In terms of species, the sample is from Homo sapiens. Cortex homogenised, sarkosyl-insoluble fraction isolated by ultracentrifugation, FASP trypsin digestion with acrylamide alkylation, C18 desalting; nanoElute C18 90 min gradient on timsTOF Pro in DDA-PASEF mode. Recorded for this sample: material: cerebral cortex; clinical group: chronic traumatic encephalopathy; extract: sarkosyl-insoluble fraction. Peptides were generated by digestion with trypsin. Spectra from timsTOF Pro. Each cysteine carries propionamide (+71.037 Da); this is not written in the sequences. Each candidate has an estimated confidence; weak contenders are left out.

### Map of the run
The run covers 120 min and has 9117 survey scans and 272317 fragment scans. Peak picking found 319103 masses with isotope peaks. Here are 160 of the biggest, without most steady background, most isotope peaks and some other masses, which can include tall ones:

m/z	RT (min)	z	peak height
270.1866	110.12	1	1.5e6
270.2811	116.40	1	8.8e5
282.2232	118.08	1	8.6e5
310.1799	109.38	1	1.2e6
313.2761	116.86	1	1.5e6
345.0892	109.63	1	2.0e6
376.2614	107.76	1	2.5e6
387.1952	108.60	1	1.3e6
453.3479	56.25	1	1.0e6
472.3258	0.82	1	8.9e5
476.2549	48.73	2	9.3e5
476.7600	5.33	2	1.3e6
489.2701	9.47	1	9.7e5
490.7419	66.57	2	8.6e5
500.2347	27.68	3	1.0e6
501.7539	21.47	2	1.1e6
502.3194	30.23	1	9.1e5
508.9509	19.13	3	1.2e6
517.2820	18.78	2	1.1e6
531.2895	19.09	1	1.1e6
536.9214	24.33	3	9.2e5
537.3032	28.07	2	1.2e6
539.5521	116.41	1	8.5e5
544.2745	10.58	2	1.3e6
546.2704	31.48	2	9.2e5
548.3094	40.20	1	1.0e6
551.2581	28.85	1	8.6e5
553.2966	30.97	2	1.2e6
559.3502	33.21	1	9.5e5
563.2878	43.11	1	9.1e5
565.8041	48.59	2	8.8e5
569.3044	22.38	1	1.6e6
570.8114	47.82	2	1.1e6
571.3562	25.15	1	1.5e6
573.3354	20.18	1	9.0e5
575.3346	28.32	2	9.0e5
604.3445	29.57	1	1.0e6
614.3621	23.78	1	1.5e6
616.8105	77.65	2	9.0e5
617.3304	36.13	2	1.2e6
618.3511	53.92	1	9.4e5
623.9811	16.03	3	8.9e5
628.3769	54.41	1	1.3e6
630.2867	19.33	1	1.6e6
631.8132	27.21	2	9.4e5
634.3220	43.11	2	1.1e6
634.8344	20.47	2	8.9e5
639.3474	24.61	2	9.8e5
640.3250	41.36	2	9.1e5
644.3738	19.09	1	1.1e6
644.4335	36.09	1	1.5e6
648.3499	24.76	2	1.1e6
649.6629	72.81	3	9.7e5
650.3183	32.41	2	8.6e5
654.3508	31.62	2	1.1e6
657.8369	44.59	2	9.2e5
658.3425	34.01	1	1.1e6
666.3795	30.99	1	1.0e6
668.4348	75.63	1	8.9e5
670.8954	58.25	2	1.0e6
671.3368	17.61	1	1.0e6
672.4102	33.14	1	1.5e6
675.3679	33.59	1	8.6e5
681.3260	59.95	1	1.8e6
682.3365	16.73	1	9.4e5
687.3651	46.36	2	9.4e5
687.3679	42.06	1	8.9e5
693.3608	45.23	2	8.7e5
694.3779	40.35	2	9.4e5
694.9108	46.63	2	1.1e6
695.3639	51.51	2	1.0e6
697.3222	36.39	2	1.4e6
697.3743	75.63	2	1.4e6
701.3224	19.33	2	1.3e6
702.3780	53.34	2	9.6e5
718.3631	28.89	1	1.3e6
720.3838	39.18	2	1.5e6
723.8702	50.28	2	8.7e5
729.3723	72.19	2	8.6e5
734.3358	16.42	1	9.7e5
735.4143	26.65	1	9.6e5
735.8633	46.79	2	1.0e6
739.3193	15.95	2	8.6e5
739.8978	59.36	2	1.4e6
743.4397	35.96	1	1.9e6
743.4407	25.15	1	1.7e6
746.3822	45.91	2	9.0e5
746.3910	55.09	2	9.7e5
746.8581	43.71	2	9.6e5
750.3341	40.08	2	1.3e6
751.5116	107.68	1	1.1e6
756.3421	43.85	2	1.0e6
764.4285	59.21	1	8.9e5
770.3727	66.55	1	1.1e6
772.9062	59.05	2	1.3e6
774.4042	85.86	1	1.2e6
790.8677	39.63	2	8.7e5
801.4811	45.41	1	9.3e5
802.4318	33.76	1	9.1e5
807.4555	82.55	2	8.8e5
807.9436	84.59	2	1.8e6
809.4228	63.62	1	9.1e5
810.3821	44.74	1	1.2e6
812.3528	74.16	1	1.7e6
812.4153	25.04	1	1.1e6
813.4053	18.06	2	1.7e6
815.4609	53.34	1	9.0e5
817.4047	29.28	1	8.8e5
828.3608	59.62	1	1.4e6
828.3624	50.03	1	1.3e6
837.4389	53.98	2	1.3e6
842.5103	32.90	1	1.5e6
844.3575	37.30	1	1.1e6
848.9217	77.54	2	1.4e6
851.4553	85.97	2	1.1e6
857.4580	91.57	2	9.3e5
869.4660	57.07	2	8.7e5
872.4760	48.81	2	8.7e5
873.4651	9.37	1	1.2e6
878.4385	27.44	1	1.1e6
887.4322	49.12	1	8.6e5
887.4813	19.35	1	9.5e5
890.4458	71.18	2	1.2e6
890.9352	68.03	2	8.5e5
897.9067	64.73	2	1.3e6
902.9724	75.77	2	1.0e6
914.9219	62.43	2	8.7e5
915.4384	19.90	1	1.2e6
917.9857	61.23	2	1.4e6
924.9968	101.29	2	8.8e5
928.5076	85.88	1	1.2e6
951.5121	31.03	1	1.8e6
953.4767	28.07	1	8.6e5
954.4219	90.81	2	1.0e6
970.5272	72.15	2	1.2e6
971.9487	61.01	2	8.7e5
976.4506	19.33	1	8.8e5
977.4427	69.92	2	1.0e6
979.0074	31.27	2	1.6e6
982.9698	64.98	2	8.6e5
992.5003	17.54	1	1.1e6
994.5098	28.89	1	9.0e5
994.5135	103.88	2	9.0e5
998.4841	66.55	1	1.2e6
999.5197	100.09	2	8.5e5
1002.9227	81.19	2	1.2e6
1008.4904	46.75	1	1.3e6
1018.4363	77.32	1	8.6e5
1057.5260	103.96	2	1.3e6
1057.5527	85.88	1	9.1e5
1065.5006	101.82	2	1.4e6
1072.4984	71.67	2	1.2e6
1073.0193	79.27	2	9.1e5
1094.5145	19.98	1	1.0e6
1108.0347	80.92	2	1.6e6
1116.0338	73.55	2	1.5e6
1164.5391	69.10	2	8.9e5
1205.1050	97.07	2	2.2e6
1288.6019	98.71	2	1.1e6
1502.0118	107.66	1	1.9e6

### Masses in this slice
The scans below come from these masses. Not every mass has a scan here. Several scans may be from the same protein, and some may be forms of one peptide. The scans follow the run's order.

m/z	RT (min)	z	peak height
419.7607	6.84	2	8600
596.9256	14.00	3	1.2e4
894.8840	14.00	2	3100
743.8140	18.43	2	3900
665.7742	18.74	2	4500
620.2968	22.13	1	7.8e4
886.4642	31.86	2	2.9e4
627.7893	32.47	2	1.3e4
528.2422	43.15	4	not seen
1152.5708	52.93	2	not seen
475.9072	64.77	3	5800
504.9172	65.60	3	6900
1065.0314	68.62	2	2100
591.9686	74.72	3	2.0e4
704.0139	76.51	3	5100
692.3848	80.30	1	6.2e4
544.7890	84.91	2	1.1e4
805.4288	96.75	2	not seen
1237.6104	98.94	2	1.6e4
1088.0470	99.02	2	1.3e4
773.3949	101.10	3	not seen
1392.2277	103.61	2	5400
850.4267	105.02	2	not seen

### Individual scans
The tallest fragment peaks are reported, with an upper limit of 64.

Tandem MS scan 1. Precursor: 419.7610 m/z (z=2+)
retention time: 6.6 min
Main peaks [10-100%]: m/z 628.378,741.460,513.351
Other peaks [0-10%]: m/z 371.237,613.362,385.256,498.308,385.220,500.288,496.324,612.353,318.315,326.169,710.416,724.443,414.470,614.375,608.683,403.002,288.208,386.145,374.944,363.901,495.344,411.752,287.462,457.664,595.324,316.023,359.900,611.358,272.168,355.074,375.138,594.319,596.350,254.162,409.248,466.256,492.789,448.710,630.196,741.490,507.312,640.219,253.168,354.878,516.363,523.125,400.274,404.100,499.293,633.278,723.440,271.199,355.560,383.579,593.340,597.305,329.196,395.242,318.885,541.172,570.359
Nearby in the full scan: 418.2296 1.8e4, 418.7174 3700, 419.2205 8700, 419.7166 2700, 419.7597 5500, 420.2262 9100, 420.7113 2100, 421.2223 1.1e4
Proposed peptides: none found

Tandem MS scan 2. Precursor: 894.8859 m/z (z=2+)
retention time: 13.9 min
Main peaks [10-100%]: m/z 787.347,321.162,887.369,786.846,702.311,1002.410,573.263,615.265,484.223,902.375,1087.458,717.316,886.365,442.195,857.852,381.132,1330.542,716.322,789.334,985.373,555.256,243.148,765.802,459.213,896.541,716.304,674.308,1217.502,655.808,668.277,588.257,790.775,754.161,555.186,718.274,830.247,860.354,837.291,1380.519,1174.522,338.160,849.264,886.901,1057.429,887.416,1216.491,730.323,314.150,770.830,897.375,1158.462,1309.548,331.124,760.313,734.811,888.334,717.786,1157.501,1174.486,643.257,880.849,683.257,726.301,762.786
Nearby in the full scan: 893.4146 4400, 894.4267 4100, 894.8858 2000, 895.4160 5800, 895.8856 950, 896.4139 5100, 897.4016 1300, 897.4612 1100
Proposed peptides: {"SENKNEGQDATMYCK": "firm"}
Source protein: Neuroplastin (NPTN, Q9Y639)
Peak identities:
- y2, 321.162
- b3, 331.124
- b4-NH3, 442.195
- b4, 459.213
- y3, 484.223
- b5-H2O, 555.256
- b5, 573.263
- y4, 615.265
- a6, 674.308
- b6, 702.311
- y5, 716.304
- b13-NH3 2+, 726.301
- b13 2+, 734.811
- y13 2+, 786.846
- y6, 787.347
- p-NH3 2+, 886.365
- b8, 887.369
- y7, 902.375
- b9-NH3, 985.373
- b9, 1002.410
- y9, 1087.458
- b11, 1174.486
- y10, 1216.491
- y10 iso1, 1217.502
- y11, 1330.542

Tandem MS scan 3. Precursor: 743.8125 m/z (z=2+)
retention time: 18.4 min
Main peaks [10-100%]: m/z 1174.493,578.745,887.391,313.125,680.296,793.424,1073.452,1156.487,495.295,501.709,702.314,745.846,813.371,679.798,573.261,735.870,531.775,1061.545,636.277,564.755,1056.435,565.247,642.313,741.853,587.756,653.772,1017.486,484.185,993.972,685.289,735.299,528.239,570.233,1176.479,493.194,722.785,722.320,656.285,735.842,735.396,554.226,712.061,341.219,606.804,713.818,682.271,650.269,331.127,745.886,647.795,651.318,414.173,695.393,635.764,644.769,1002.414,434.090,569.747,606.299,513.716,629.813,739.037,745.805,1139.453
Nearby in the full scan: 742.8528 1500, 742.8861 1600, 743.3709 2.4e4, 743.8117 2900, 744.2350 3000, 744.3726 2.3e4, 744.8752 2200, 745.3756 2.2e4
Against scan 2, this peptide measures about 302.15 Da lighter. Recurring here: scan 2's b3, b5, b6, b9 and b11. Moved by the same mass, divided by the ion's charge: that scan's y4 to 313.125 (y2 here), y13 2+ to 635.764 (y11 2+ here).
Proposed peptides: {"SENKNEGQDATMY": "firm"}
Source protein: Neuroplastin (NPTN, Q9Y639)
Peak identities:
- y2, 313.125
- b3, 331.127
- y3, 414.173
- b9-NH3 2+, 493.194
- b9 2+, 501.709
- y10-H2O 2+, 569.747
- y10-NH3 2+, 570.233
- b5, 573.261
- y10 2+, 578.745
- b11 2+, 587.756
- y11 2+, 635.764
- b12-NH3 2+, 644.769
- b6-NH3, 685.289
- b6, 702.314
- p-NH3 2+, 735.299
- b8, 887.391
- b9, 1002.414
- b10-NH3, 1056.435
- b10, 1073.452
- y10-NH3, 1139.453
- y10, 1156.487
- b11, 1174.493

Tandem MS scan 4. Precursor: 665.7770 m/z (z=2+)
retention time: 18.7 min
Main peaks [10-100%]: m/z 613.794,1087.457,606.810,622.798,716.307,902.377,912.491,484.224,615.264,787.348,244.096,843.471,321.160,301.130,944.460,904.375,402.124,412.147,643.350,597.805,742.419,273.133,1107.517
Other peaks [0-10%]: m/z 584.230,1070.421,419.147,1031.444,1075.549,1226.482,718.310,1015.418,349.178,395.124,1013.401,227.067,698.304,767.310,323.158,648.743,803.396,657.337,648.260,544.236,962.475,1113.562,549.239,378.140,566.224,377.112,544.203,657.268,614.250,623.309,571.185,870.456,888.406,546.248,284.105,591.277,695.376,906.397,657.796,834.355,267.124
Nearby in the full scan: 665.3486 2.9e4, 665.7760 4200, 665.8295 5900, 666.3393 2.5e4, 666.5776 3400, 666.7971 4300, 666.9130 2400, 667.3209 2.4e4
Compared with scan 2, this peptide measures about 458.22 Da lighter. The peaks in common include scan 2's y2, y3, y4, y5, y6, y7 and y9. Shifted by that mass: that scan's b6 to 244.096 (b2 here), b9 to 544.203 (b5 here).
Proposed peptides: {"NEGQDATMYCK": "firm"}
Source protein: Neuroplastin (NPTN, Q9Y639)
Peak identities:
- b2-NH3, 227.067
- b2, 244.096
- y2, 321.160
- b4-NH3, 412.147
- y3, 484.224
- b5, 544.203
- y9 2+, 544.236
- y4, 615.264
- p-NH3 2+, 657.268
- y5-H2O, 698.304
- y5, 716.307
- y6, 787.348
- y7, 902.377
- y8-NH3, 1013.401
- y9-NH3, 1070.421
- y9, 1087.457

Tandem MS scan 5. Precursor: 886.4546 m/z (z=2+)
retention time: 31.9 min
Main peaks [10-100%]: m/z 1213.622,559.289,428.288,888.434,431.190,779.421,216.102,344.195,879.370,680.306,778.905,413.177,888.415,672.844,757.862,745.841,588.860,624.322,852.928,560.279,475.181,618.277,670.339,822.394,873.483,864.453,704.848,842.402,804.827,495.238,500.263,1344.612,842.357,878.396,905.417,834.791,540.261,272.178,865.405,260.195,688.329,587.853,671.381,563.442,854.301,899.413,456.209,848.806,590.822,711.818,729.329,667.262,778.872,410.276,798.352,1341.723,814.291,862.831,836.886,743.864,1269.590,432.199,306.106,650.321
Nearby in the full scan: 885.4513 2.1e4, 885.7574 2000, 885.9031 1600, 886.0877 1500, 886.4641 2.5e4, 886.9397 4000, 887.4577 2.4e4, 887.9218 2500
Proposed peptides: {"SQQSKPQDASCLPALK": "good"}
Source protein: Presequence protease, mitochondrial (PITRM1, Q5JRX3)
Peak identities:
- b2, 216.102
- y2, 260.195
- int QSK, 344.195
- y4-H2O, 410.276
- b4-H2O, 413.177
- y4, 428.288
- b4, 431.190
- b5, 559.289
- y14 2+, 778.905
- y8, 873.483
- b8, 899.413
- y11, 1213.622
- y12, 1341.723
- b12, 1344.612

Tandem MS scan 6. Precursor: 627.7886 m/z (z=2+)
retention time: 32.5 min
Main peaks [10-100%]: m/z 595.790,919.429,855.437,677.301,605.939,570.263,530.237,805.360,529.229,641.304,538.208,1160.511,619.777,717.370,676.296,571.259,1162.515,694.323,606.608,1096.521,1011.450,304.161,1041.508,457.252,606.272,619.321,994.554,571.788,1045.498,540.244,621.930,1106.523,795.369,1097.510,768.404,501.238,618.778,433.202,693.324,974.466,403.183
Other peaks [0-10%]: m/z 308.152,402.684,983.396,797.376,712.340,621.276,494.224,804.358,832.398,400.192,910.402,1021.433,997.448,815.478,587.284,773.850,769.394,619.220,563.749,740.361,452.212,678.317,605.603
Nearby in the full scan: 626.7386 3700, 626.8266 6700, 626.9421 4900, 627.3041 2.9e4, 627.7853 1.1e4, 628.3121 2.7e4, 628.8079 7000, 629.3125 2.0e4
Proposed peptides: {"[Formyl]-HWADM[Oxidation]LANPR": "speculative"}
Source protein: Synaptotagmin-5 (SYT5, O00445), if the peptide is right
Peak identities:
- y4, 457.252
- b4, 538.208
- p-CH4SO 2+, 595.790
- p-H2O 2+, 618.778
- y6, 717.370
- y7-CH4SO, 768.404
- b7-CH4SO, 805.360
- y7, 832.398
- b8, 983.396

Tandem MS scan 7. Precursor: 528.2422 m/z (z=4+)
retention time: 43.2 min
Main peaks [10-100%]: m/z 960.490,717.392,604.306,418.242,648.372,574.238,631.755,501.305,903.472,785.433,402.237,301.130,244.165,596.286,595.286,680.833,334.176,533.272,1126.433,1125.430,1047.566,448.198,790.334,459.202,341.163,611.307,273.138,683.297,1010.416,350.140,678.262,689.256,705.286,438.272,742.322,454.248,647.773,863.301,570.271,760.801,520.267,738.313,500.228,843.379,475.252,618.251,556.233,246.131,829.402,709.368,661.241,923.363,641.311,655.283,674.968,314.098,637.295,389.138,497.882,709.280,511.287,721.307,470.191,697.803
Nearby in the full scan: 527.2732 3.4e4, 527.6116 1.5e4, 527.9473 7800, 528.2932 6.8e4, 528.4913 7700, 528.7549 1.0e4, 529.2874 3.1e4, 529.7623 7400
Proposed peptides: {"AEDSGEYHCVYHFVSAPK": "firm"}
Source protein: Neuroplastin (NPTN, Q9Y639)
Peak identities:
- y2, 244.165
- y4, 402.237
- y5, 501.305
- y10 2+, 611.307
- y16 3+, 637.295
- y6, 648.372
- b17 3+, 655.283
- y7, 785.433
- y9, 1047.566

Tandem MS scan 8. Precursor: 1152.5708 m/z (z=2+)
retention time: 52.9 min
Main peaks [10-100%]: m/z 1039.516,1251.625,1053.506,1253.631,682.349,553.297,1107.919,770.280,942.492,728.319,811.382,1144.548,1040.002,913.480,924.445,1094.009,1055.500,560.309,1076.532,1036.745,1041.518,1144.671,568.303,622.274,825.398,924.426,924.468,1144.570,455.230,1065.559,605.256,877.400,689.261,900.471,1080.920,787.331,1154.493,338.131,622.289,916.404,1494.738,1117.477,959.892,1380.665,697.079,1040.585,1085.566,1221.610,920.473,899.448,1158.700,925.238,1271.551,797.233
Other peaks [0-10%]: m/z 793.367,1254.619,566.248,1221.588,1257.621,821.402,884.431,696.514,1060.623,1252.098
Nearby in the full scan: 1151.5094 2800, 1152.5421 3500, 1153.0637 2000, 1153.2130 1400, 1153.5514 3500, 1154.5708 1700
Proposed peptides: {"VQPEVEELEPAPSGPGQQVADK": "good"}
Source protein: Synaptotagmin-5 (SYT5, O00445)
Peak identities:
- b5, 553.297
- y5, 560.309
- b6, 682.349
- b7-H2O, 793.367
- b7, 811.382
- y8-NH3, 825.398
- y9, 899.448
- b8, 924.468
- b9, 1053.506
- b11, 1221.610
- y13, 1251.625
- y14, 1380.665

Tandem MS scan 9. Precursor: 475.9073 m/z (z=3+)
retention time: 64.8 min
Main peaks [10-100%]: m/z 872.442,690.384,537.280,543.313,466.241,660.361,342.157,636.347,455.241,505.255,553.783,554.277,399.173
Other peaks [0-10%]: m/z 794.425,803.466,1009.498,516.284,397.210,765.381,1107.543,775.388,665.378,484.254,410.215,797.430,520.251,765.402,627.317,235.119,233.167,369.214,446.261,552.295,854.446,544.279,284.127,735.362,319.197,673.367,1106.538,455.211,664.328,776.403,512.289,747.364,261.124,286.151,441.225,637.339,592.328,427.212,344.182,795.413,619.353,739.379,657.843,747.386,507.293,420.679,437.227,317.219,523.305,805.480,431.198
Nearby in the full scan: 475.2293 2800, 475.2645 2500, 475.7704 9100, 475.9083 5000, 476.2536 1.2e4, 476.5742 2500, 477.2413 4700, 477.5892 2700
Proposed peptides: {"VGYPHPDWIWR": "firm"}
Source protein: Neuroplastin (NPTN, Q9Y639)
Peak identities:
- y7 2+, 505.255
- y8 2+, 553.783
- b5, 554.277
- y4, 660.361
- y5, 775.388
- y6, 872.442
- y7, 1009.498

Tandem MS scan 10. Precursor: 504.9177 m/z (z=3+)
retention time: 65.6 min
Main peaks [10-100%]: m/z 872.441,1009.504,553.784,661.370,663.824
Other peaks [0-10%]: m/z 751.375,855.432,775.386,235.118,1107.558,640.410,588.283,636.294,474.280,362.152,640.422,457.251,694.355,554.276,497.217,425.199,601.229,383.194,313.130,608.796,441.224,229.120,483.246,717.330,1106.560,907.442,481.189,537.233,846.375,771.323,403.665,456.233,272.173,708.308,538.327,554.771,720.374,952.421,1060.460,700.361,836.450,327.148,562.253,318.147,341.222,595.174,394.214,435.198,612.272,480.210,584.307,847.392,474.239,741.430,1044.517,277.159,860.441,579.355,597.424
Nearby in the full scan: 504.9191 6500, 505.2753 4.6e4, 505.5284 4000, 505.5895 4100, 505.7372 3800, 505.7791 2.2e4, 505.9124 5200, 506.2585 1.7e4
Compared with scan 9, this peptide measures about 87.03 Da heavier. Recurring here: scan 9's y5, y6, y7 and y8 2+.
Proposed peptides: {"SVGYPHPDWIWR": "firm"}
Source protein: Neuroplastin (NPTN, Q9Y639)
Peak identities:
- int GYP, 318.147
- y3-NH3, 457.251
- y3, 474.280
- y8 2+, 553.784
- y10 2+, 663.824
- y5, 775.386
- y6-NH3, 855.432
- y6, 872.441
- y7, 1009.504
- y8, 1106.560

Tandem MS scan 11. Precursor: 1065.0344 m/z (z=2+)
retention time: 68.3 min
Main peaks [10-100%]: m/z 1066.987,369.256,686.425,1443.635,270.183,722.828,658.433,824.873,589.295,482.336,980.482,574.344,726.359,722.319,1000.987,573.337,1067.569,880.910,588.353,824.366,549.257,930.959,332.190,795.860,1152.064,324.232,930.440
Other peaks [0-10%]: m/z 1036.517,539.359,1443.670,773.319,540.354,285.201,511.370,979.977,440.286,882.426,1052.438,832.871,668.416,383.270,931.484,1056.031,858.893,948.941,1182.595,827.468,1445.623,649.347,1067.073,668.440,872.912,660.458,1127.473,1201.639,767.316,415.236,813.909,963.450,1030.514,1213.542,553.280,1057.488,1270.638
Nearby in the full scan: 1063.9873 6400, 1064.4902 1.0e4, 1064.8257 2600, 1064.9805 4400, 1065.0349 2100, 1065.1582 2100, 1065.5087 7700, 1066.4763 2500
Proposed peptides: {"GLVVLGFPCNQFGHQENAK": "firm"}
Source protein: Glutathione peroxidase 1 (GPX1, P07203)
Peak identities:
- b3, 270.183
- y3, 332.190
- b4, 369.256
- int LGFP, 415.236
- b5, 482.336
- b6, 539.359
- y5, 589.295
- a7, 658.433
- b7-H2O, 668.416
- b7, 686.425
- y12 2+, 722.319
- y6, 726.359
- y13 2+, 795.860
- y14 2+, 824.366
- y15 2+, 880.910
- y8, 930.440
- y17 2+, 979.977
- y18 2+, 1036.517
- p-H2O 2+, 1056.031
- b11-NH3, 1182.595
- y12, 1443.635

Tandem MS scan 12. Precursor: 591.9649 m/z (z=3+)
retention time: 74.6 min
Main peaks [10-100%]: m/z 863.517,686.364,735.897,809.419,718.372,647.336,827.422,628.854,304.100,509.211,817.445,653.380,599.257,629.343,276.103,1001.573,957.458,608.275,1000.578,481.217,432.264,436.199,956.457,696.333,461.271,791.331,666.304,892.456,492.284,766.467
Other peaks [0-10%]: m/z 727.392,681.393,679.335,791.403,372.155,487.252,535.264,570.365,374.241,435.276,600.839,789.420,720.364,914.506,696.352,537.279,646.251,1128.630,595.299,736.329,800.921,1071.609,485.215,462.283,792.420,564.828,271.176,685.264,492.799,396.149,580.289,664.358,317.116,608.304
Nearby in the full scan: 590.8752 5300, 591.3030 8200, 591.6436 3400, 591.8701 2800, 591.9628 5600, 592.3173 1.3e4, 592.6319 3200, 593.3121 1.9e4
Proposed peptides: {"CEVN[Deamidated]GAGAHPLFAFLR": "good"}
Source protein: Glutathione peroxidase 1 (GPX1, P07203)
Peak identities:
- y2-NH3, 271.176
- a2, 276.103
- b2, 304.100
- y7 2+, 432.264
- y3, 435.276
- y8-NH3 2+, 492.284
- y10 2+, 564.828
- y12 2+, 628.854
- b6, 646.251
- y5, 653.380
- b7-H2O, 685.264
- y13 2+, 686.364
- y14-NH3 2+, 727.392
- y14 2+, 735.897
- y6, 766.467
- y15-H2O 2+, 791.403
- y7, 863.517
- y8, 1000.578
- y8 iso1, 1001.573
- y9, 1071.609
- y10, 1128.630

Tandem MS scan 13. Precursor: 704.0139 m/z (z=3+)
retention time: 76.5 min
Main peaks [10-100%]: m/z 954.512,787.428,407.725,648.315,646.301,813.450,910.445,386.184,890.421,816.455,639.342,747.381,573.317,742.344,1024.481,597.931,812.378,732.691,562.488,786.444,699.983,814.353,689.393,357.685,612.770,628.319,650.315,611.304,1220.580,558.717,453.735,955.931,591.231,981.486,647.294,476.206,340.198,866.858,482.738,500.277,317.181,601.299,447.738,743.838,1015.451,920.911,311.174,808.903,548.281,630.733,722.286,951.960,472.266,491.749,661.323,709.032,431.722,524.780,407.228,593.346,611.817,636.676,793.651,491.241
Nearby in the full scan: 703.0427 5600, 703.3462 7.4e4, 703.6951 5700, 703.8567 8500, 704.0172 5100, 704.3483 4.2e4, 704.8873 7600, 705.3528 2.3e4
Proposed peptides: {"THFLM[Oxidation]PFPVNYVGECIR": "good"}
Source protein: Presequence protease, mitochondrial (PITRM1, Q5JRX3)
Peak identities:
- b3, 386.184
- b5, 646.301
- y5, 648.315
- y6, 747.381
- b7, 890.421
- y7, 910.445
- y8, 1024.481

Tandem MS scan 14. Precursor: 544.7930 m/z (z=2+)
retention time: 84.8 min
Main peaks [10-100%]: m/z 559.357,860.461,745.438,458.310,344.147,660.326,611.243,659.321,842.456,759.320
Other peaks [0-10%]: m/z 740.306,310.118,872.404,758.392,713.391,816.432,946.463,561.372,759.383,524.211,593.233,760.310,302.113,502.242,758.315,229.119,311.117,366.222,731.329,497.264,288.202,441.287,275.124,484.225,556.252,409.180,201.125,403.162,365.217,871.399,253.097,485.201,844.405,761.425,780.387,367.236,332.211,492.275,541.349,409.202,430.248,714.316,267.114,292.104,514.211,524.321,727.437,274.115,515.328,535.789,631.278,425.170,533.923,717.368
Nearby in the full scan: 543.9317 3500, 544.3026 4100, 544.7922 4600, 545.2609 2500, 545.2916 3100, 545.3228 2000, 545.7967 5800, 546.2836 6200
Proposed peptides: {"DLDWTGLLR": "firm"}
Source protein: Microtubule-associated serine/threonine-protein kinase 1 (MAST1, Q9Y2H9)
Peak identities:
- a2, 201.125
- b2, 229.119
- y2, 288.202
- int DW, 302.113
- b3, 344.147
- int DWT, 403.162
- y4-NH3, 441.287
- y4, 458.310
- p-H2O 2+, 535.789
- y5-H2O, 541.349
- y5, 559.357
- b5, 631.278
- y6-H2O, 727.437
- y6, 745.438
- y7-H2O, 842.456
- y7, 860.461

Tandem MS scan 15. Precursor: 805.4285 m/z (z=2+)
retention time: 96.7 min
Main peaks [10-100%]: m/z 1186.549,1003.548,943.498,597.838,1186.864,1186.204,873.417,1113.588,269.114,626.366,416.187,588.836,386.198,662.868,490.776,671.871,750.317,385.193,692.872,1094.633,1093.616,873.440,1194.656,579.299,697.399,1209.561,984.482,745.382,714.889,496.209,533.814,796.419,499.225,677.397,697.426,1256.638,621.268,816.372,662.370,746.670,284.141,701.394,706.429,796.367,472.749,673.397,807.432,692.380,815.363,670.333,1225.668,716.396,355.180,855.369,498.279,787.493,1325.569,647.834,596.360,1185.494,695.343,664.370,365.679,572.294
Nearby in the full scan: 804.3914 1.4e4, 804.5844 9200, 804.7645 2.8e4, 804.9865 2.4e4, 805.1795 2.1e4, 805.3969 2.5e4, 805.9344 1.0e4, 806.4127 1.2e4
Proposed peptides: none found

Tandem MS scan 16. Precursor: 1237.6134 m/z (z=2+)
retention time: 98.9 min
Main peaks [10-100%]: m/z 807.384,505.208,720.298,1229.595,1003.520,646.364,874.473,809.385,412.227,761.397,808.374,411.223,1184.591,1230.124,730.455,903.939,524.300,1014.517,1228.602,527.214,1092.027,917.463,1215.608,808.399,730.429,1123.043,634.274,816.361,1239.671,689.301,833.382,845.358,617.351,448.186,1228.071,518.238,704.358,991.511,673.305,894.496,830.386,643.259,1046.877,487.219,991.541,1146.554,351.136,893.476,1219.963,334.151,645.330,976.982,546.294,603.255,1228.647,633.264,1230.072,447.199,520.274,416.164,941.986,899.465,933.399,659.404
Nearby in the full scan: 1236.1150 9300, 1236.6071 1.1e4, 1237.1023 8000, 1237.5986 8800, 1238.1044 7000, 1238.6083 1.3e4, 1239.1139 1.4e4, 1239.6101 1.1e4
Proposed peptides: {"RFQTIDIEPDIEALLSQGPSCA": "firm"}
Source protein: Glutathione peroxidase 1 (GPX1, P07203)
Peak identities:
- y3, 351.136
- y4, 448.186
- y5, 505.208
- y6, 633.264
- b5, 646.364
- y7, 720.298
- b6, 761.397
- y8-NH3, 816.361
- y8, 833.382
- b7, 874.473
- b17-NH3 2+, 976.982
- b8, 1003.520
- y11, 1146.554
- b21-NH3 2+, 1184.591
- b10, 1215.608
- p-H2O 2+, 1228.602

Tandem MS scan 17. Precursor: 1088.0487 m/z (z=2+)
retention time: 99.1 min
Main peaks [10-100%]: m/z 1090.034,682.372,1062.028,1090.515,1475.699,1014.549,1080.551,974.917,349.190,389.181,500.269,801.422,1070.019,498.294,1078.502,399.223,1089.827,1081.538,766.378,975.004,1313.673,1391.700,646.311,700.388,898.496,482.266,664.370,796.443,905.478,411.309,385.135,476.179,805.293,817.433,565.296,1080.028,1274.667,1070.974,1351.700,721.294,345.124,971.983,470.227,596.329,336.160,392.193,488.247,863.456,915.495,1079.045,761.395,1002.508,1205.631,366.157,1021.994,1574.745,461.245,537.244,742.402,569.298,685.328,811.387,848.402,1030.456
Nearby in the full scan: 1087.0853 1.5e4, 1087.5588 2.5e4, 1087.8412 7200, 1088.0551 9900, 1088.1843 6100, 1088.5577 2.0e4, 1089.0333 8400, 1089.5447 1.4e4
Proposed peptides: {"DGLITTVYFYELQENLEK": "good"}
Source protein: Microtubule-associated serine/threonine-protein kinase 1 (MAST1, Q9Y2H9)
Peak identities:
- b4, 399.223
- b5-H2O, 482.266
- b5, 500.269
- b7-H2O, 682.372
- b7, 700.388
- b8, 863.456
- y8, 1002.508
- p-H2O 2+, 1079.045
- y11, 1475.699
- y12, 1574.745

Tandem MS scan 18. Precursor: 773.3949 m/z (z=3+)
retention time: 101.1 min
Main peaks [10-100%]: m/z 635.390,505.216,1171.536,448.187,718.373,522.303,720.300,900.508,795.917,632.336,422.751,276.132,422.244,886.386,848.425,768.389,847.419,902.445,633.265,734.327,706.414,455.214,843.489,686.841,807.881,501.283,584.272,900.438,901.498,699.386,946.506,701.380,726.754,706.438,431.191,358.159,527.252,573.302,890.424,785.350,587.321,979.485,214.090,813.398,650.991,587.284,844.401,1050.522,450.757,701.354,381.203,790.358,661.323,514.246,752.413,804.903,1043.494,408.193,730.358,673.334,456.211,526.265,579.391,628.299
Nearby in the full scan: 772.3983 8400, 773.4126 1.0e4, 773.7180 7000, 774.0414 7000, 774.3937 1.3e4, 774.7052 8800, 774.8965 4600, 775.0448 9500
Relative to scan 16, this peptide measures about 156.05 Da lighter. Shared peaks include scan 16's y4, y5, y6 and y7.
Proposed peptides: {"FQTIDIEPDIEALLSQGPSCA": "good"}
Source protein: Glutathione peroxidase 1 (GPX1, P07203)
Peak identities:
- b2, 276.132
- int DIE, 358.159
- y4, 448.187
- int DIEP, 455.214
- y5, 505.216
- b5-H2O, 587.284
- y6, 633.265
- b6-NH3, 701.354
- b6, 718.373
- y7, 720.300
- b7, 847.419
- b7 iso1, 848.425

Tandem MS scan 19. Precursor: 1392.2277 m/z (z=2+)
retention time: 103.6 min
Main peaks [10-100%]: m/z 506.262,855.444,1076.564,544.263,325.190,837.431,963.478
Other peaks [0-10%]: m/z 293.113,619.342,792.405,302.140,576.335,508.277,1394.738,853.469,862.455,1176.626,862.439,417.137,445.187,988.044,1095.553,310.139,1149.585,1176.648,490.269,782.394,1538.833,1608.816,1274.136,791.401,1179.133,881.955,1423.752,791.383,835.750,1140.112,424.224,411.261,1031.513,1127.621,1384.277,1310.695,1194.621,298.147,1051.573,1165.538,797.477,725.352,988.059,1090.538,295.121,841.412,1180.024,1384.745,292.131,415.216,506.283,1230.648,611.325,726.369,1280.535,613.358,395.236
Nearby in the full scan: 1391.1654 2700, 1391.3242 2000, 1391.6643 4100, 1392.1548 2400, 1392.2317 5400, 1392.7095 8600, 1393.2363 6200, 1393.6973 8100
Proposed peptides: {"VSDIEPTIPVTELDVVLTAGDIPVQY": "firm"}
Source protein: Presequence protease, mitochondrial (PITRM1, Q5JRX3)
Peak identities:
- y2-H2O, 292.131
- y2-NH3, 293.113
- b3, 302.140
- y2, 310.139
- int PVQ, 325.190
- int TIPV, 411.261
- b4, 415.216
- y4, 506.262
- b5, 544.263
- y5, 619.342
- y7, 791.401
- b8-H2O, 837.431
- b8, 855.444
- y8, 862.439
- y9, 963.478
- b10, 1051.573
- y10, 1076.564
- b13, 1394.738
- b15, 1608.816

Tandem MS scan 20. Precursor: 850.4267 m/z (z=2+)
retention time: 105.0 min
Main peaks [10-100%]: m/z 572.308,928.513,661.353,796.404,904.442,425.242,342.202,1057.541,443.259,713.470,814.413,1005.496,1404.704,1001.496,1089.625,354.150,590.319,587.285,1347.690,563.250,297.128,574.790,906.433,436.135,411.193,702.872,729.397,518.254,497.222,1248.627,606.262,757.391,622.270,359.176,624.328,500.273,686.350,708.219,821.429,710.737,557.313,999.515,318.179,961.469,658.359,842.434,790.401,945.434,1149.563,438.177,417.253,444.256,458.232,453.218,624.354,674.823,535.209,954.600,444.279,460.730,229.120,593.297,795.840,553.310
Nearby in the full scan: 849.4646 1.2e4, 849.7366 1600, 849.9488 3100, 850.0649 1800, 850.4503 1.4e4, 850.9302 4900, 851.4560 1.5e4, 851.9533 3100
Proposed peptides: {"DILTFAENPFVVGMF": "firm"}
Source protein: Microtubule-associated serine/threonine-protein kinase 1 (MAST1, Q9Y2H9)
Peak identities:
- b2, 229.120
- y2, 297.128
- b3, 342.202
- y3, 354.150
- b4-H2O, 425.242
- y4, 453.218
- b5-H2O, 572.308
- b5, 590.319
- b6, 661.353
- b7, 790.401
- y7, 796.404
- b8, 904.442
- b9, 1001.496

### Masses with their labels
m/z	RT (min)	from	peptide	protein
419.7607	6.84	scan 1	unlabelled	-
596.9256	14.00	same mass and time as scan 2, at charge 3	SENKNEGQDATMYCK	NPTN
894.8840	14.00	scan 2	SENKNEGQDATMYCK	NPTN
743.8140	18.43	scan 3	SENKNEGQDATMY	NPTN
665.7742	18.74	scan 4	NEGQDATMYCK	NPTN
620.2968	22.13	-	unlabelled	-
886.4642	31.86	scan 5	SQQSKPQDASCLPALK	PITRM1
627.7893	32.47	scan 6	[Formyl]-HWADM[Oxidation]LANPR (only a guess)	SYT5, if the peptide is right
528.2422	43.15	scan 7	AEDSGEYHCVYHFVSAPK	NPTN
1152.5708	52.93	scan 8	VQPEVEELEPAPSGPGQQVADK	SYT5
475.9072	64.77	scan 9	VGYPHPDWIWR	NPTN
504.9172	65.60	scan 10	SVGYPHPDWIWR	NPTN
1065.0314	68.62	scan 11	GLVVLGFPCNQFGHQENAK	GPX1
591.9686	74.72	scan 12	CEVN[Deamidated]GAGAHPLFAFLR	GPX1
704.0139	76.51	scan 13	THFLM[Oxidation]PFPVNYVGECIR	PITRM1
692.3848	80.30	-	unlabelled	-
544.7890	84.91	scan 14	DLDWTGLLR	MAST1
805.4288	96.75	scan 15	unlabelled	-
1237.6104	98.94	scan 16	RFQTIDIEPDIEALLSQGPSCA	GPX1
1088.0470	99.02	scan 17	DGLITTVYFYELQENLEK	MAST1
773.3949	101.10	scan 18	FQTIDIEPDIEALLSQGPSCA	GPX1
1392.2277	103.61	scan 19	VSDIEPTIPVTELDVVLTAGDIPVQY	PITRM1
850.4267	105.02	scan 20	DILTFAENPFVVGMF	MAST1

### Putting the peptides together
- Scans 2, 3, 4, 7, 9 and 10: 6 peptides of Neuroplastin (NPTN, Q9Y639). These scans cover residues 210-227 and 246-272 of its 398 residues.
- Scans 5, 13 and 19: 3 peptides of Presequence protease, mitochondrial (PITRM1, Q5JRX3). These scans cover residues 546-587 and 855-871 of its 1037 residues.
- Scans 11, 12, 16 and 18: 4 peptides of Glutathione peroxidase 1 (GPX1, P07203). These scans cover residues 70-88, 115-130 and 182-203 of its 203 residues.
- Scans 14, 17 and 20: 3 peptides of Microtubule-associated serine/threonine-protein kinase 1 (MAST1, Q9Y2H9). These scans cover residues 237-254, 424-438 and 649-657 of its 1570 residues.